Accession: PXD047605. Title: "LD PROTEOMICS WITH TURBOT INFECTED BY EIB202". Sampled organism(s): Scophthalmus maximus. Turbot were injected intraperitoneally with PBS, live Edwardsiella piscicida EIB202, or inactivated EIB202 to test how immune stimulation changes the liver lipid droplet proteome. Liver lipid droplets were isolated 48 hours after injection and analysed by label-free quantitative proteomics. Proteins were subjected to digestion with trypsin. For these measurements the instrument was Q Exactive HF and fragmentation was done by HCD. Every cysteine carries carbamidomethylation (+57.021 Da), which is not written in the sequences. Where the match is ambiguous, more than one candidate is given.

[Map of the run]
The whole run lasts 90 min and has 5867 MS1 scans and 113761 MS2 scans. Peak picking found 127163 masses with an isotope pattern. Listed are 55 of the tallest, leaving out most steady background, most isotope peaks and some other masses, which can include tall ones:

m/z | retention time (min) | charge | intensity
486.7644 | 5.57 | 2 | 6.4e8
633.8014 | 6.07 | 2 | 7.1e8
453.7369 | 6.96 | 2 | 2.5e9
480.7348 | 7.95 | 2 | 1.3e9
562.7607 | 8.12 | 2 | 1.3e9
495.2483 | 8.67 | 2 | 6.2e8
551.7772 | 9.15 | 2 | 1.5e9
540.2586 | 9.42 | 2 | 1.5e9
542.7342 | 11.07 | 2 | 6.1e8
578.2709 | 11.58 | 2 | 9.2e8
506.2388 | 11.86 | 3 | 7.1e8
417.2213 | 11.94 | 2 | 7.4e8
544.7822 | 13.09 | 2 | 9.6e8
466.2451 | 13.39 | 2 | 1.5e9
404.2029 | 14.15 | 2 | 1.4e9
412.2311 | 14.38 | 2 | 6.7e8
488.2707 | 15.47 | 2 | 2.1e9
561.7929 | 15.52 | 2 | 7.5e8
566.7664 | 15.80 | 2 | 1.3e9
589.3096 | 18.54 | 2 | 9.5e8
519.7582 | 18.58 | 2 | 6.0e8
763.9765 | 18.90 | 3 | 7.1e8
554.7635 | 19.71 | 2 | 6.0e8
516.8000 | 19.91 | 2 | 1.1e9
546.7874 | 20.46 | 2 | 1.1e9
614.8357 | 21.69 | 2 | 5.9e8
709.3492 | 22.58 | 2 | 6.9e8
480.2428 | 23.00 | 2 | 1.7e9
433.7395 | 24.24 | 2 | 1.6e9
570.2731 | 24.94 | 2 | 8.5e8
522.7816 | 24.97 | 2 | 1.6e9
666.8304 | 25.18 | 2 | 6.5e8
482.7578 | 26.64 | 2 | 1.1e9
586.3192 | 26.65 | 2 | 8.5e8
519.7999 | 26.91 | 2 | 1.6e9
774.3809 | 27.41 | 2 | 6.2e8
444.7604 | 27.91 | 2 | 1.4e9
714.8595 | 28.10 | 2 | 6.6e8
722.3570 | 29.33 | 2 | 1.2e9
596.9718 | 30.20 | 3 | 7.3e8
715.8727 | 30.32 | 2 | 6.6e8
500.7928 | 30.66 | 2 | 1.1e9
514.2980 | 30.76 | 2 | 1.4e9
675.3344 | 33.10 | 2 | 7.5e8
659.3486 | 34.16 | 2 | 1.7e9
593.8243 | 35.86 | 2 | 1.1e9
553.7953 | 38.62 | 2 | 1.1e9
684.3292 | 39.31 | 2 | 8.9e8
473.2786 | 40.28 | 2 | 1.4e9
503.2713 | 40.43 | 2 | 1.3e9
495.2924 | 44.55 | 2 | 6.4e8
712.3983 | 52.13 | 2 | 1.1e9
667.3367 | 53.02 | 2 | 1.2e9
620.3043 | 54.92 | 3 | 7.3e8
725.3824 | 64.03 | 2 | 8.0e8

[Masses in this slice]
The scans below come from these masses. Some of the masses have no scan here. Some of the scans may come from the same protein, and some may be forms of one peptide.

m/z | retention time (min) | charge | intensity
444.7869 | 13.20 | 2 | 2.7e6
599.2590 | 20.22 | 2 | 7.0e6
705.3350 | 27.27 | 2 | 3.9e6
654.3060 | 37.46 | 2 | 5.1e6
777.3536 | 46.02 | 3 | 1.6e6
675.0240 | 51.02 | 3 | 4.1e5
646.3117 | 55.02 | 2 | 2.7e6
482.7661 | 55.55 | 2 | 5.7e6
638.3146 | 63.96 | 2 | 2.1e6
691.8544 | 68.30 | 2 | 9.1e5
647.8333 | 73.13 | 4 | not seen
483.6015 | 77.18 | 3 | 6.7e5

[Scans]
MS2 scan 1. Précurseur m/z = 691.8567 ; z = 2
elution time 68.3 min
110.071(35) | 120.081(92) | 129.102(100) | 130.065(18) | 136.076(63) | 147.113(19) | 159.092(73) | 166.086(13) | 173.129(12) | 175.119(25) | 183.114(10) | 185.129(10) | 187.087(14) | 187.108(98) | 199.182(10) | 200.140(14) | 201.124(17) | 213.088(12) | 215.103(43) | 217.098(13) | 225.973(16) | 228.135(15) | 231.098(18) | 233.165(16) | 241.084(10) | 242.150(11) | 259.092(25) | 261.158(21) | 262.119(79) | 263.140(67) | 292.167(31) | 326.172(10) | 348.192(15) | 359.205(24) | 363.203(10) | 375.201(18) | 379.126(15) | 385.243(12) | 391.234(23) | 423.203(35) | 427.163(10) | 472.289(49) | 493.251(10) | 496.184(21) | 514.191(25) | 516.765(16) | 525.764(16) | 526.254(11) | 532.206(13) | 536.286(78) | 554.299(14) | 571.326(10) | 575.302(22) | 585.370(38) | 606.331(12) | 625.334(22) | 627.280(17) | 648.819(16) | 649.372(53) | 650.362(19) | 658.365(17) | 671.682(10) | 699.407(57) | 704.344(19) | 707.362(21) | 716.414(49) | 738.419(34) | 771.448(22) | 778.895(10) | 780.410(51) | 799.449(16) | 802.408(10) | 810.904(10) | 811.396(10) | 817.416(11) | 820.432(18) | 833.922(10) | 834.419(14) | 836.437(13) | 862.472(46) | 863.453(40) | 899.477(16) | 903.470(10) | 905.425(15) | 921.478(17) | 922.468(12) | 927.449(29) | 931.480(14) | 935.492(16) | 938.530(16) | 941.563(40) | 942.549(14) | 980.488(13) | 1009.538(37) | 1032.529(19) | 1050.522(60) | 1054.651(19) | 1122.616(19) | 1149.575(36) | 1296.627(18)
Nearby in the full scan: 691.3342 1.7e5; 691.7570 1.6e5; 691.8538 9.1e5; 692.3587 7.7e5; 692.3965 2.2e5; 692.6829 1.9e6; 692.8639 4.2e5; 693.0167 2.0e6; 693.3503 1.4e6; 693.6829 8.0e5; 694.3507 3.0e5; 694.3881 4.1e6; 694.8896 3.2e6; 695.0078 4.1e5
Match: EEWSIIAYKPF
Estimated confidence: confident
Peak labels:
120.08 → imm. F
136.08 → imm. Y
159.09 → imm. W
166.09 → y1
231.10 → a2
241.08 → b2-H2O
259.09 → b2
263.14 → y2
348.19 → internal IAY
363.20 → internal AYK
385.24 → internal SIIA
391.23 → y3
427.16 → b3-H2O
514.19 → b4-H2O
532.21 → b4
536.29 → y4-H2O
554.30 → y4
625.33 → y5
627.28 → b5-H2O
738.42 → y6
811.40 → b7-H2O
938.53 → y8

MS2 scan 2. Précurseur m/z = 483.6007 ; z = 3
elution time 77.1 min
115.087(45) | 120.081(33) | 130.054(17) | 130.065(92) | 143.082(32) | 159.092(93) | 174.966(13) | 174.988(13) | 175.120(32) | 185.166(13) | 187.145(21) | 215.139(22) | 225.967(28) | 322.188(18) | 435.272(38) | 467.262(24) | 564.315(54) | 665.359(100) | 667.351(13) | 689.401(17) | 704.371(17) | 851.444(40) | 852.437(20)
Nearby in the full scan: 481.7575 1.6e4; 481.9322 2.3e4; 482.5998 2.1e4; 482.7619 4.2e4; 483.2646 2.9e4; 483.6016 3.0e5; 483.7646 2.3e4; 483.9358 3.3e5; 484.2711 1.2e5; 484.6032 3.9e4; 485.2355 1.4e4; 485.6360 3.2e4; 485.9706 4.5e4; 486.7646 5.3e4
Match: AAQTLLWTELFR
Estimated confidence: confident
Peak labels:
115.09 → a2
120.08 → imm. F
143.08 → b2
159.09 → imm. W
175.12 → y1
187.15 → internal TL-CO
215.14 → internal TL
322.19 → y2
435.27 → y3
467.26 → b5-H2O
564.32 → y4
665.36 → y5
851.44 → y6

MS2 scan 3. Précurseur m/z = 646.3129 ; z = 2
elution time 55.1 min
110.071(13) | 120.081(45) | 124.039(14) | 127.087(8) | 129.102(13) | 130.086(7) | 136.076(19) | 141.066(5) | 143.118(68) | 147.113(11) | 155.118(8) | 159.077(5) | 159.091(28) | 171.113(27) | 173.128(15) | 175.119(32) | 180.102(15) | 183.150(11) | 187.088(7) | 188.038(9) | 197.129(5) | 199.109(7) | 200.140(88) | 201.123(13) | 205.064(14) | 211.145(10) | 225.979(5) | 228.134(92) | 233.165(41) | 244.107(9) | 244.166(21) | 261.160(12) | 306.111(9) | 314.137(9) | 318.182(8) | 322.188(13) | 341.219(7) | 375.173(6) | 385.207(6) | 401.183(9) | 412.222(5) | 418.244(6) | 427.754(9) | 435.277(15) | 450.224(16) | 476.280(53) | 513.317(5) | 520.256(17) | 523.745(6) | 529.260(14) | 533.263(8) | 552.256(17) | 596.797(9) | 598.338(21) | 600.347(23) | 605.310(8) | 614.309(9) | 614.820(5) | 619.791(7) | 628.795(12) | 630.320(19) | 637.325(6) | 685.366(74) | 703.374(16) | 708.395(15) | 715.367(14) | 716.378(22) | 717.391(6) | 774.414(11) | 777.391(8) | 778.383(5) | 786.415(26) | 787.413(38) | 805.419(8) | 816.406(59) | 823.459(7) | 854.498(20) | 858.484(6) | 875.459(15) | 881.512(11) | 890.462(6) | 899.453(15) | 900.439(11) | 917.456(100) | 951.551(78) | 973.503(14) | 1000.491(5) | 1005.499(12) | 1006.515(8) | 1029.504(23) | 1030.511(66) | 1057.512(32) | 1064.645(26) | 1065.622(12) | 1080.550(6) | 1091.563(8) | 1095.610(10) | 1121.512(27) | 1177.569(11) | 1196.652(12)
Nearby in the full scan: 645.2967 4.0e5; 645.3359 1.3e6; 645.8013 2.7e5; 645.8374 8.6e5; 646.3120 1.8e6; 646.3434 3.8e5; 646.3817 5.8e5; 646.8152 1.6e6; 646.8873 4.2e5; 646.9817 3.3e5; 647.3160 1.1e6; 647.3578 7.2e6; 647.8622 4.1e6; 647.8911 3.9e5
Match: GLGM[Oxidation]TMSYLFR
Estimated confidence: confident
Peak labels:
120.08 → imm. F
136.08 → imm. Y
143.12 → a2
171.11 → b2
175.12 → y1
200.14 → a3
205.06 → internal GM[Oxidation]
228.13 → b3
233.17 → internal LF-CO
261.16 → internal LF
306.11 → internal GM[Oxidation]T
322.19 → y2
375.17 → b4
412.22 → b5-CH4SO
418.24 → y3-NH3
450.22 → y7-H2O 2+
523.75 → y8-H2O 2+
552.26 → y9-H2O 2+
598.34 → y4
614.31 → p-CH4SO 2+
685.37 → y5
816.41 → y6
899.45 → y7-H2O
917.46 → y7
1000.49 → y8-CH4SO
1057.51 → y9-CH4SO
1121.51 → y9
Apparently also in the isolation window: VWDLFPETQR (2+), giving b3 401.18, y5 630.32, y6 777.39, y8 1005.50

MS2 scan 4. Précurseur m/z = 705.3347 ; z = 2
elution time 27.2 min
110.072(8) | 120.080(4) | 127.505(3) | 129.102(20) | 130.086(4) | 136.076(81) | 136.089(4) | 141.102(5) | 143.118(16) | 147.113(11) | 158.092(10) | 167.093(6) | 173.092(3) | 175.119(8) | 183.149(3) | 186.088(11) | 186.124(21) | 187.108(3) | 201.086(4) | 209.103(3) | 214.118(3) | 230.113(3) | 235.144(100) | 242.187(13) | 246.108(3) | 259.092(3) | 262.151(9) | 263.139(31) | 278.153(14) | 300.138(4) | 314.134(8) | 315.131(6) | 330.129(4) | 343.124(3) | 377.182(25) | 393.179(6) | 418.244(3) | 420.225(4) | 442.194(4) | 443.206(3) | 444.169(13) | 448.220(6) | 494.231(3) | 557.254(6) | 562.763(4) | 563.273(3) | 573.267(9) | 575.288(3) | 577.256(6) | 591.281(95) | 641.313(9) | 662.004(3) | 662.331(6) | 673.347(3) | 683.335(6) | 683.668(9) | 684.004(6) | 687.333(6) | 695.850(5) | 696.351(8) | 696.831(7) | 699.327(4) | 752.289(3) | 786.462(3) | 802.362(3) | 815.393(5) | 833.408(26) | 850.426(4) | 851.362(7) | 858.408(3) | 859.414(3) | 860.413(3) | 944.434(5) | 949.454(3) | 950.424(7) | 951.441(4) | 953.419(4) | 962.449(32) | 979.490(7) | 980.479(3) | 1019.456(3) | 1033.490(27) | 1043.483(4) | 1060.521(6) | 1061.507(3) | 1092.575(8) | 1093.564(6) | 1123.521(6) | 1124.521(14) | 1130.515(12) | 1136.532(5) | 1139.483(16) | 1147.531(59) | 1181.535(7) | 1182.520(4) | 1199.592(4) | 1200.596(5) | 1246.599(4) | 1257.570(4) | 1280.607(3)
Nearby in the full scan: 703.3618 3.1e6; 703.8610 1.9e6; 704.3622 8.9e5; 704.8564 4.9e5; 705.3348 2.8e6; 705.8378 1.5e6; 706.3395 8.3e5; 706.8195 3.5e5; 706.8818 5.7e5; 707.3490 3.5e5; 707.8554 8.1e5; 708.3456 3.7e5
Match: YVNAEEIPTDMK
Estimated confidence: confident
Peak labels:
129.10 → y1-H2O
130.09 → y1-NH3
136.08 → imm. Y
147.11 → y1
158.09 → internal NA-CO
173.09 → internal AE-CO
186.09 → internal NA
186.12 → internal VN-CO
201.09 → internal AE
214.12 → internal VN
235.14 → a2
259.09 → internal EE
263.14 → b2
278.15 → y2
314.13 → internal PTD
315.13 → internal NAE
330.13 → internal AEE
377.18 → b3
393.18 → y3
420.23 → a4
448.22 → b4
494.23 → y4
573.27 → y5-H2O
577.26 → b5
591.28 → y5
687.33 → y6-NH3
802.36 → b7-NH3
815.39 → y7-H2O
833.41 → y7
944.43 → y8-H2O
962.45 → y8
1033.49 → y9
1147.53 → y10
1246.60 → y11

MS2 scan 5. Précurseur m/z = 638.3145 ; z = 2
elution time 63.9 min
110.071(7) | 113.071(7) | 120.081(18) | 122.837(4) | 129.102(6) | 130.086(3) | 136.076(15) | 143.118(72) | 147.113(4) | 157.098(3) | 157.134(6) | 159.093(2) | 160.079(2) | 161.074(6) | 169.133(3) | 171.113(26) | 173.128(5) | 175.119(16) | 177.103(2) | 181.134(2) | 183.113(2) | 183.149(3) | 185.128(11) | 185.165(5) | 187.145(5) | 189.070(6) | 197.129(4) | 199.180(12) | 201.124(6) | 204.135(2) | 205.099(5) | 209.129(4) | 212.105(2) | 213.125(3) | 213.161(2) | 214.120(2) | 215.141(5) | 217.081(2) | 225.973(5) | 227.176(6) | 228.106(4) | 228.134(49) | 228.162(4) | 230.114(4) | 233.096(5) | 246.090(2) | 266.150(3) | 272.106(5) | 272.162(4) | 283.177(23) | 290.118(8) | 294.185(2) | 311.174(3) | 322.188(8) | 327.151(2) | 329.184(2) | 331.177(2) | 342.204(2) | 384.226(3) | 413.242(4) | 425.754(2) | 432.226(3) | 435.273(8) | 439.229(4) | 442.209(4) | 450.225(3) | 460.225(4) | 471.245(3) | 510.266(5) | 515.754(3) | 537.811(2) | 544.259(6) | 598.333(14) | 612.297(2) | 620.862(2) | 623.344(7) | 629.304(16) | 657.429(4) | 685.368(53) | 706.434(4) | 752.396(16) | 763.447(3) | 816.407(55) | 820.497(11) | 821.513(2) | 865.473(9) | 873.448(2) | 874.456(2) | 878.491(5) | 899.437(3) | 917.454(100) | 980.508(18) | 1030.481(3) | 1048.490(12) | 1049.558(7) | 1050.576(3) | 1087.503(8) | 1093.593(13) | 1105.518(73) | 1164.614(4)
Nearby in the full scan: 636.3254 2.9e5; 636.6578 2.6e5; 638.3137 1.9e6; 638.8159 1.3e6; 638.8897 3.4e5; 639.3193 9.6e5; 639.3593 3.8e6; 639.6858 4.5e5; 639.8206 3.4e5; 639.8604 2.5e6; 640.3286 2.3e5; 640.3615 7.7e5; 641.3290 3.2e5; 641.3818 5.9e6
Compared with scan 3, this peptide measures about 16.00 Da lighter. The peaks in common include scan 3's b2, b3, y1, y2, y4, y5, y6 and y7. Moved by the same mass: scan 3's y9 to 1105.52.
Match: GLGMTMSYLFR
Estimated confidence: confident
Peak labels:
120.08 → imm. F
136.08 → imm. Y
143.12 → a2
161.07 → internal GM-CO
171.11 → b2
175.12 → y1
189.07 → internal GM
205.10 → internal MT-CO
228.13 → b3
233.10 → internal MT
272.11 → internal GMT-H2O
290.12 → internal GMT
322.19 → y2
432.23 → a5
435.27 → y3
442.21 → b5-H2O
450.23 → y7-H2O 2+
460.23 → b5
544.26 → y9-H2O 2+
598.33 → y4
629.30 → p-H2O 2+
685.37 → y5
816.41 → y6
899.44 → y7-H2O
917.45 → y7
1030.48 → y8-H2O
1048.49 → y8
1087.50 → y9-H2O
1105.52 → y9

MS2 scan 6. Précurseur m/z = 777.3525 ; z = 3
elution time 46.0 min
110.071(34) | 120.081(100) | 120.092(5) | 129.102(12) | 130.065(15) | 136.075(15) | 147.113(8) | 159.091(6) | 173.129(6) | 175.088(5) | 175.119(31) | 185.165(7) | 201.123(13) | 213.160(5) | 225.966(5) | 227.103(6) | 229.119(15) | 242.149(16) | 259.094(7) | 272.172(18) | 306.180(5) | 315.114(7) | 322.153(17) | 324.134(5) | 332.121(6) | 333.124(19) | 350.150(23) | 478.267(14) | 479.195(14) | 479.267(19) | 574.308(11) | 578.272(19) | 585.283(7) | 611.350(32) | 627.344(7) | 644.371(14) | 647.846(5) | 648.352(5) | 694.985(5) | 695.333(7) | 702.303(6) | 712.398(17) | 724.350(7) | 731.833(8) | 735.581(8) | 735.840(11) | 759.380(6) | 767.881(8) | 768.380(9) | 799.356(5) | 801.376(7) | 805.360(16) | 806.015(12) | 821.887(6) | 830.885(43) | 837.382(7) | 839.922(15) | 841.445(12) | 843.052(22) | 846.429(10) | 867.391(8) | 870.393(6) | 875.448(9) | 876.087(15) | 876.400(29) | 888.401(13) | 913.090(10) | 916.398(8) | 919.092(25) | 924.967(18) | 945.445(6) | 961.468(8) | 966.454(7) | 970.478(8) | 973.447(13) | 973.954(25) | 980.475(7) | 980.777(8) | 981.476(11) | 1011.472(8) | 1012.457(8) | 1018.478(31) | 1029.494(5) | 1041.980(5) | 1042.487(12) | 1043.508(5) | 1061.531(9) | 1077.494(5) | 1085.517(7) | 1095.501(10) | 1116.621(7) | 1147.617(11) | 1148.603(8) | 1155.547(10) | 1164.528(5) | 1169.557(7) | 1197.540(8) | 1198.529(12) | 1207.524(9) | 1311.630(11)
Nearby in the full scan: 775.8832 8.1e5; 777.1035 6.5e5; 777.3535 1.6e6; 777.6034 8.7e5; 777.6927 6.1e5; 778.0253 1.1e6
Match: QCHYLVDLDTDEETPLEPR
Estimated confidence: probable
Peak labels:
110.07 → imm. H
136.08 → imm. Y
175.12 → y1
272.17 → y2
306.18 → y5 2+
611.35 → y5
702.30 → b5
712.40 → y6
801.38 → b6
841.45 → y7
888.40 → a7
916.40 → b7
970.48 → y8
1011.47 → b8-H2O
1012.46 → b8-NH3
1029.49 → b8
1085.52 → y9

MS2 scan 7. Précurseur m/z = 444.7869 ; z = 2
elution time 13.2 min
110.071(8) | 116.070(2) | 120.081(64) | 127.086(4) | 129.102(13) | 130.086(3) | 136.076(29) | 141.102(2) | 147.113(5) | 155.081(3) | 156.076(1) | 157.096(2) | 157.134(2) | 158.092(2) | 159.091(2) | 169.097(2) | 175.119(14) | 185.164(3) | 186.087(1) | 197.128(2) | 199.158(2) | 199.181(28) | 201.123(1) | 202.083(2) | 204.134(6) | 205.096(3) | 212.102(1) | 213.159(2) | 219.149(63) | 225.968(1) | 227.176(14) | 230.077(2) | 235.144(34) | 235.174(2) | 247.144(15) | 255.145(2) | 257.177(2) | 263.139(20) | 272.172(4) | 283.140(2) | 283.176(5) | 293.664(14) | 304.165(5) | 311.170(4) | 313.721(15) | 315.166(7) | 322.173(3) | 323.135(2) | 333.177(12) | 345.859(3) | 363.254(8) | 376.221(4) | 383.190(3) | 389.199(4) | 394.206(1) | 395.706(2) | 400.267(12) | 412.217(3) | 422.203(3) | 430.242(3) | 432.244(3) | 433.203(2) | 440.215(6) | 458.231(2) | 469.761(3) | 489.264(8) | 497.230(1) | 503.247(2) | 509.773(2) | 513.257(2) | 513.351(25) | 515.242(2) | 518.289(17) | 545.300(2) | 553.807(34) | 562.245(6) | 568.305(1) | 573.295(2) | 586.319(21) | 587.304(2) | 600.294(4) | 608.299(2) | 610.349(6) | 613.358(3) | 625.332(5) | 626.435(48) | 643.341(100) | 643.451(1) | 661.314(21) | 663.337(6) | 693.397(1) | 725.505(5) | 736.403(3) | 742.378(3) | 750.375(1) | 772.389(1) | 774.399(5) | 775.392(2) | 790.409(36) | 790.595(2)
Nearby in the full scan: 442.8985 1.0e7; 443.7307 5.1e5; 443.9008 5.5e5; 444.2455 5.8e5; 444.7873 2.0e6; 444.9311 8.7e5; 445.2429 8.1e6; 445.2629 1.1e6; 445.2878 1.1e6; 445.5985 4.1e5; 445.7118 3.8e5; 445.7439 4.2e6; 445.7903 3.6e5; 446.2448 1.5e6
Match: YVILKPR
Estimated confidence: confident
Peak labels:
136.08 → imm. Y
158.09 → y1-NH3
175.12 → y1
235.14 → a2
255.15 → y2-NH3
257.18 → y4 2+
263.14 → b2
272.17 → y2
313.72 → y5 2+
363.25 → y6 2+
376.22 → b3
400.27 → y3
513.35 → y4
626.44 → y5
725.51 → y6
Apparently also in the isolation window: VFGPGVEGK (2+), giving y1 147.11, y2 204.13, b2 247.14, b3 304.17, y3 333.18, y4 432.24, y5 489.26, y6 586.32, y7 643.34, y8 790.41

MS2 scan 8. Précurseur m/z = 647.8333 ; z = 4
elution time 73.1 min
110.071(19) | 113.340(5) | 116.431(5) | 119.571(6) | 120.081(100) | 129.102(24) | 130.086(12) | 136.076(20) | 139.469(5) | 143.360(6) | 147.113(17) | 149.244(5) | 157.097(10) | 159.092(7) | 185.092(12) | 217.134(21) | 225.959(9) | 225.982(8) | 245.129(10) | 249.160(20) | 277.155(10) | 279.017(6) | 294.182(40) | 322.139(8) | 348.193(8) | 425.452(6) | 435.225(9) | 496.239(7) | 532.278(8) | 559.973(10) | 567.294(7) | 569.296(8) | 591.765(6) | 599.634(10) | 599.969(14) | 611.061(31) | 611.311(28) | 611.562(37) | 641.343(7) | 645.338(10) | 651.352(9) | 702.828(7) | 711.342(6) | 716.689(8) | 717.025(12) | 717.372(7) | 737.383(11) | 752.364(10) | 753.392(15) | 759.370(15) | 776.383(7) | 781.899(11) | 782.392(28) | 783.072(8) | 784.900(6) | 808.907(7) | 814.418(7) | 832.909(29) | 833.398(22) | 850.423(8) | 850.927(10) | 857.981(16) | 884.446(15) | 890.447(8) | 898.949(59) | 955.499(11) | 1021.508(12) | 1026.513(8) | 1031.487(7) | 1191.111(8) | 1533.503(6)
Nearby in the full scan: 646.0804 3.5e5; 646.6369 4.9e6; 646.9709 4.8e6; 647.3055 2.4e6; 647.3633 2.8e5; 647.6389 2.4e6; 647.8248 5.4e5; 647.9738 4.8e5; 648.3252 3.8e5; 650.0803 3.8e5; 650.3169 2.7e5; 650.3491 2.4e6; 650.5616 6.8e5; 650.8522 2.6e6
Match: FPSSFLLPHNWQLHFIQSDFK
Estimated confidence: confident
Peak labels:
110.07 → imm. H
120.08 → imm. F
129.10 → y1-H2O
130.09 → y1-NH3
147.11 → y1
157.10 → internal PS-CO
159.09 → imm. W
185.09 → internal PS
217.13 → a2
245.13 → b2
277.16 → y2-NH3
294.18 → y2
322.14 → internal SSF
348.19 → internal SFL
435.23 → internal SSFL
496.24 → y4
532.28 → internal PSSFL
599.63 → y14 3+
599.97 → y14 3+ iso1
737.38 → y6
776.38 → internal PHNWQL
781.90 → y12 2+
814.42 → y20 3+
850.42 → y13 2+
850.93 → y13 2+ iso1
884.45 → y7
890.45 → y14-NH3 2+
898.95 → y14 2+
955.50 → y15 2+
1021.51 → y8

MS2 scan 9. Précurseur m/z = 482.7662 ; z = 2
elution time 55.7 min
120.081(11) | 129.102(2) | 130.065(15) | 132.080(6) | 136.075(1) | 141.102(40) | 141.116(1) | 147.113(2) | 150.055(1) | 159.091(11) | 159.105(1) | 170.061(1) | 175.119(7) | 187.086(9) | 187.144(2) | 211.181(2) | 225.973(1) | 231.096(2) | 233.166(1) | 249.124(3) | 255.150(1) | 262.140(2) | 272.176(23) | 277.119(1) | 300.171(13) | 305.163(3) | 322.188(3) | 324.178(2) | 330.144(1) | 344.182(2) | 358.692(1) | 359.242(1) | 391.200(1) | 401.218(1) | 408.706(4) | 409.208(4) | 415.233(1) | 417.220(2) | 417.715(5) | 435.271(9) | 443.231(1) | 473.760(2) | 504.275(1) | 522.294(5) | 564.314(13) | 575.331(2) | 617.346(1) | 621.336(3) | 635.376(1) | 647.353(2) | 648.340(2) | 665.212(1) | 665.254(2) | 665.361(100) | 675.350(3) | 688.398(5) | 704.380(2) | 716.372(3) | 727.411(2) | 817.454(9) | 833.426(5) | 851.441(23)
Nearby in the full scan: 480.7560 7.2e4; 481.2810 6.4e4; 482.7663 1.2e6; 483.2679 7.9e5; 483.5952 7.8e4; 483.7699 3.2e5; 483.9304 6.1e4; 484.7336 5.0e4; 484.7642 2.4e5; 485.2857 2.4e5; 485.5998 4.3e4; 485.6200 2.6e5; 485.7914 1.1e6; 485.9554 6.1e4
Relative to scan 2, this peptide measures about 484.26 Da lighter. The peaks in common include that scan's y1, y2, y3, y4, y5 and y6.
Match: LWTELFR
Estimated confidence: confident
Peak labels:
120.08 → imm. F
159.09 → imm. W
175.12 → y1
231.10 → internal TE
272.18 → a2
300.17 → b2
305.16 → y2-NH3
322.19 → y2
324.18 → y5-H2O 2+
344.18 → internal TEL
401.22 → b3
417.22 → y6-H2O 2+
417.72 → y6-NH3 2+
435.27 → y3
473.76 → p-H2O 2+
564.31 → y4
647.35 → y5-H2O
648.34 → y5-NH3
665.36 → y5
833.43 → y6-H2O
851.44 → y6

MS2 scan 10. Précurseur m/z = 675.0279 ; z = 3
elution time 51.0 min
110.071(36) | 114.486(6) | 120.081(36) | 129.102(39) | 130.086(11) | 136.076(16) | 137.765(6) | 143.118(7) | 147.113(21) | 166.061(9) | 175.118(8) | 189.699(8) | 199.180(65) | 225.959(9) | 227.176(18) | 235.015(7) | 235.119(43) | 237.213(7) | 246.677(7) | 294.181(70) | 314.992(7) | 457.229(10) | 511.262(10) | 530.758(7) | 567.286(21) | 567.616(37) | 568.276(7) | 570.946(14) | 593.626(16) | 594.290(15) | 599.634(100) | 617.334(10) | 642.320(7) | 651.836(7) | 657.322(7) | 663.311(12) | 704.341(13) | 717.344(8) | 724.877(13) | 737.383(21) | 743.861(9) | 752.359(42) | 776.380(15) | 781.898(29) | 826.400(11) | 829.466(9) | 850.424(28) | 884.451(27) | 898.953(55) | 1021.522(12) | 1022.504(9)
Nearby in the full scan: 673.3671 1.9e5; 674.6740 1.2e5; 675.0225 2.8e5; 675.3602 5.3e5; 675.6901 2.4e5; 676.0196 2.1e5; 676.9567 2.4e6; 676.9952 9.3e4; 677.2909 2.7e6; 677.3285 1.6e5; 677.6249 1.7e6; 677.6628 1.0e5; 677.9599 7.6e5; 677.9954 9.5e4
Against scan 8, this peptide measures about 565.24 Da lighter. The peaks in common include scan 8's y2, y6, y7, y8, y12 2+, y13 2+, y14 2+ and y14 3+.
Match: LLPHNWQLHFIQSDFK
Estimated confidence: probable
Peak labels:
110.07 → imm. H
120.08 → imm. F
129.10 → y1-H2O
130.09 → y1-NH3
147.11 → y1
199.18 → a2
227.18 → b2
235.12 → internal PH
294.18 → y2
511.26 → y8 2+
567.29 → y13 3+
567.62 → y13 3+ iso1
599.63 → y14 3+
724.88 → y11 2+
737.38 → y6
781.90 → y12 2+
850.42 → y13 2+
884.45 → y7
898.95 → y14 2+
1021.52 → y8

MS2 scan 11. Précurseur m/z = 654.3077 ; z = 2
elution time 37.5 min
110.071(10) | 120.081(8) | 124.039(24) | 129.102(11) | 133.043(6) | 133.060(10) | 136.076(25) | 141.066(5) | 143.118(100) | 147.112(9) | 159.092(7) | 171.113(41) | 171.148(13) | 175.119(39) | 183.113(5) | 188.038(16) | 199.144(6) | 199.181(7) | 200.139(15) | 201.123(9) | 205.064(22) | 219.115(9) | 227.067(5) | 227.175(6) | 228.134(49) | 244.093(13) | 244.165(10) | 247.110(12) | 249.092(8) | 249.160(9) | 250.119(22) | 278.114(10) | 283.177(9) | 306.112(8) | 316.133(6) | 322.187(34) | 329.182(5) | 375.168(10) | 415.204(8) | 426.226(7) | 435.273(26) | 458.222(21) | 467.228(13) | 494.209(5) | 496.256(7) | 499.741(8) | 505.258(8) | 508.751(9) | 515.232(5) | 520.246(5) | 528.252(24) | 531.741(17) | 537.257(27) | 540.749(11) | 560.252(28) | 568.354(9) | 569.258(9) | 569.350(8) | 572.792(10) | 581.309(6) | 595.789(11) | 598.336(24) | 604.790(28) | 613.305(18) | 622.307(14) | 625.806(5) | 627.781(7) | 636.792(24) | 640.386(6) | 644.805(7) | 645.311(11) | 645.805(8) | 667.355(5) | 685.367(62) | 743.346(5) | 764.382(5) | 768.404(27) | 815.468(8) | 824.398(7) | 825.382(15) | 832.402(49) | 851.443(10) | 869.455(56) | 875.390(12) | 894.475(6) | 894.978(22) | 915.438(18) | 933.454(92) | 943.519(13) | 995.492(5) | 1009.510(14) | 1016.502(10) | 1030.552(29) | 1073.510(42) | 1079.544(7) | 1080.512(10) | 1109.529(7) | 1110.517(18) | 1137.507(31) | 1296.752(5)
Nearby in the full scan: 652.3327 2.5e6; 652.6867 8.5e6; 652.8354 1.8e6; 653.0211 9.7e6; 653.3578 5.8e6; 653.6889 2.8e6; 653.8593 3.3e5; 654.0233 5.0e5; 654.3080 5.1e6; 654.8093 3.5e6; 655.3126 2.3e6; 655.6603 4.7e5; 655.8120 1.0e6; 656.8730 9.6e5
Compared with scan 3, the neutral mass is about 15.99 Da heavier. The peaks in common include that scan's b2, b3, b4, y1, y2, y4 and y5. Moved by the same mass: scan 3's y6 to 832.40, y7 to 933.45, y9 to 1137.51.
Match: GLGM[Oxidation]TM[Oxidation]SYLFR
Estimated confidence: confident
Peak labels:
120.08 → imm. F
136.08 → imm. Y
143.12 → a2
171.11 → b2
175.12 → y1
200.14 → a3
205.06 → internal GM[Oxidation]
228.13 → b3
249.09 → internal M[Oxidation]T
306.11 → internal GM[Oxidation]T
322.19 → y2
375.17 → b4
435.27 → y3
458.22 → y7-H2O 2+
467.23 → y7 2+
508.75 → y8-CH4SO 2+
531.74 → y8-H2O 2+
537.26 → y9-CH4SO 2+
540.75 → y8 2+
560.25 → y9-H2O 2+
569.26 → y9 2+
581.31 → y4-NH3
598.34 → y4
622.31 → p-CH4SO 2+
645.31 → p-H2O 2+
667.36 → y5-H2O
685.37 → y5
768.40 → y6-CH4SO
832.40 → y6
869.46 → y7-CH4SO
915.44 → y7-H2O
933.45 → y7
1073.51 → y9-CH4SO
1137.51 → y9

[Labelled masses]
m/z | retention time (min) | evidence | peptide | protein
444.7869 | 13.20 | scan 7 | YVILKPR | alg9
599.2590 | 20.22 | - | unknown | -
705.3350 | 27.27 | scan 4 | YVNAEEIPTDMK | NADH dehydrogenase [ubiquinone] iron-sulfur protein 8, mitochondrial (A0A6A4SWQ0)
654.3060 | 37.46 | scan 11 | GLGM[Oxidation]TM[Oxidation]SYLFR | NADH dehydrogenase [ubiquinone] iron-sulfur protein 8, mitochondrial (A0A6A4SWQ0)
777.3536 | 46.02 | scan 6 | QCHYLVDLDTDEETPLEPR | alg9
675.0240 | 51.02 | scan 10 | LLPHNWQLHFIQSDFK | alg9
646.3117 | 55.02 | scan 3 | GLGM[Oxidation]TMSYLFR | NADH dehydrogenase [ubiquinone] iron-sulfur protein 8, mitochondrial (A0A6A4SWQ0)
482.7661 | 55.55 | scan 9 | LWTELFR | NADH dehydrogenase [ubiquinone] iron-sulfur protein 8, mitochondrial (A0A6A4SWQ0)
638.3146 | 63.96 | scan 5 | GLGMTMSYLFR | NADH dehydrogenase [ubiquinone] iron-sulfur protein 8, mitochondrial (A0A6A4SWQ0)
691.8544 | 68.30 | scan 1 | EEWSIIAYKPF | alg9
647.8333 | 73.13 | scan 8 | FPSSFLLPHNWQLHFIQSDFK | alg9
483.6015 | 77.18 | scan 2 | AAQTLLWTELFR | NADH dehydrogenase [ubiquinone] iron-sulfur protein 8, mitochondrial (A0A6A4SWQ0)

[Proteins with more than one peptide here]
- Scans 1, 6, 7, 8 and 10: 5 peptides of Mannosyltransferase (alg9, A0A8D3D690). These scans cover residues 379-399, 436-454, 460-470 and 498-504 of its 515 residues.
- Scans 2, 3, 4, 5, 9 and 11: 4 peptides of NADH dehydrogenase [ubiquinone] iron-sulfur protein 8, mitochondrial (F2P81_010841, A0A6A4SWQ0). These scans cover residues 165-176 and 182-204 of its 337 residues.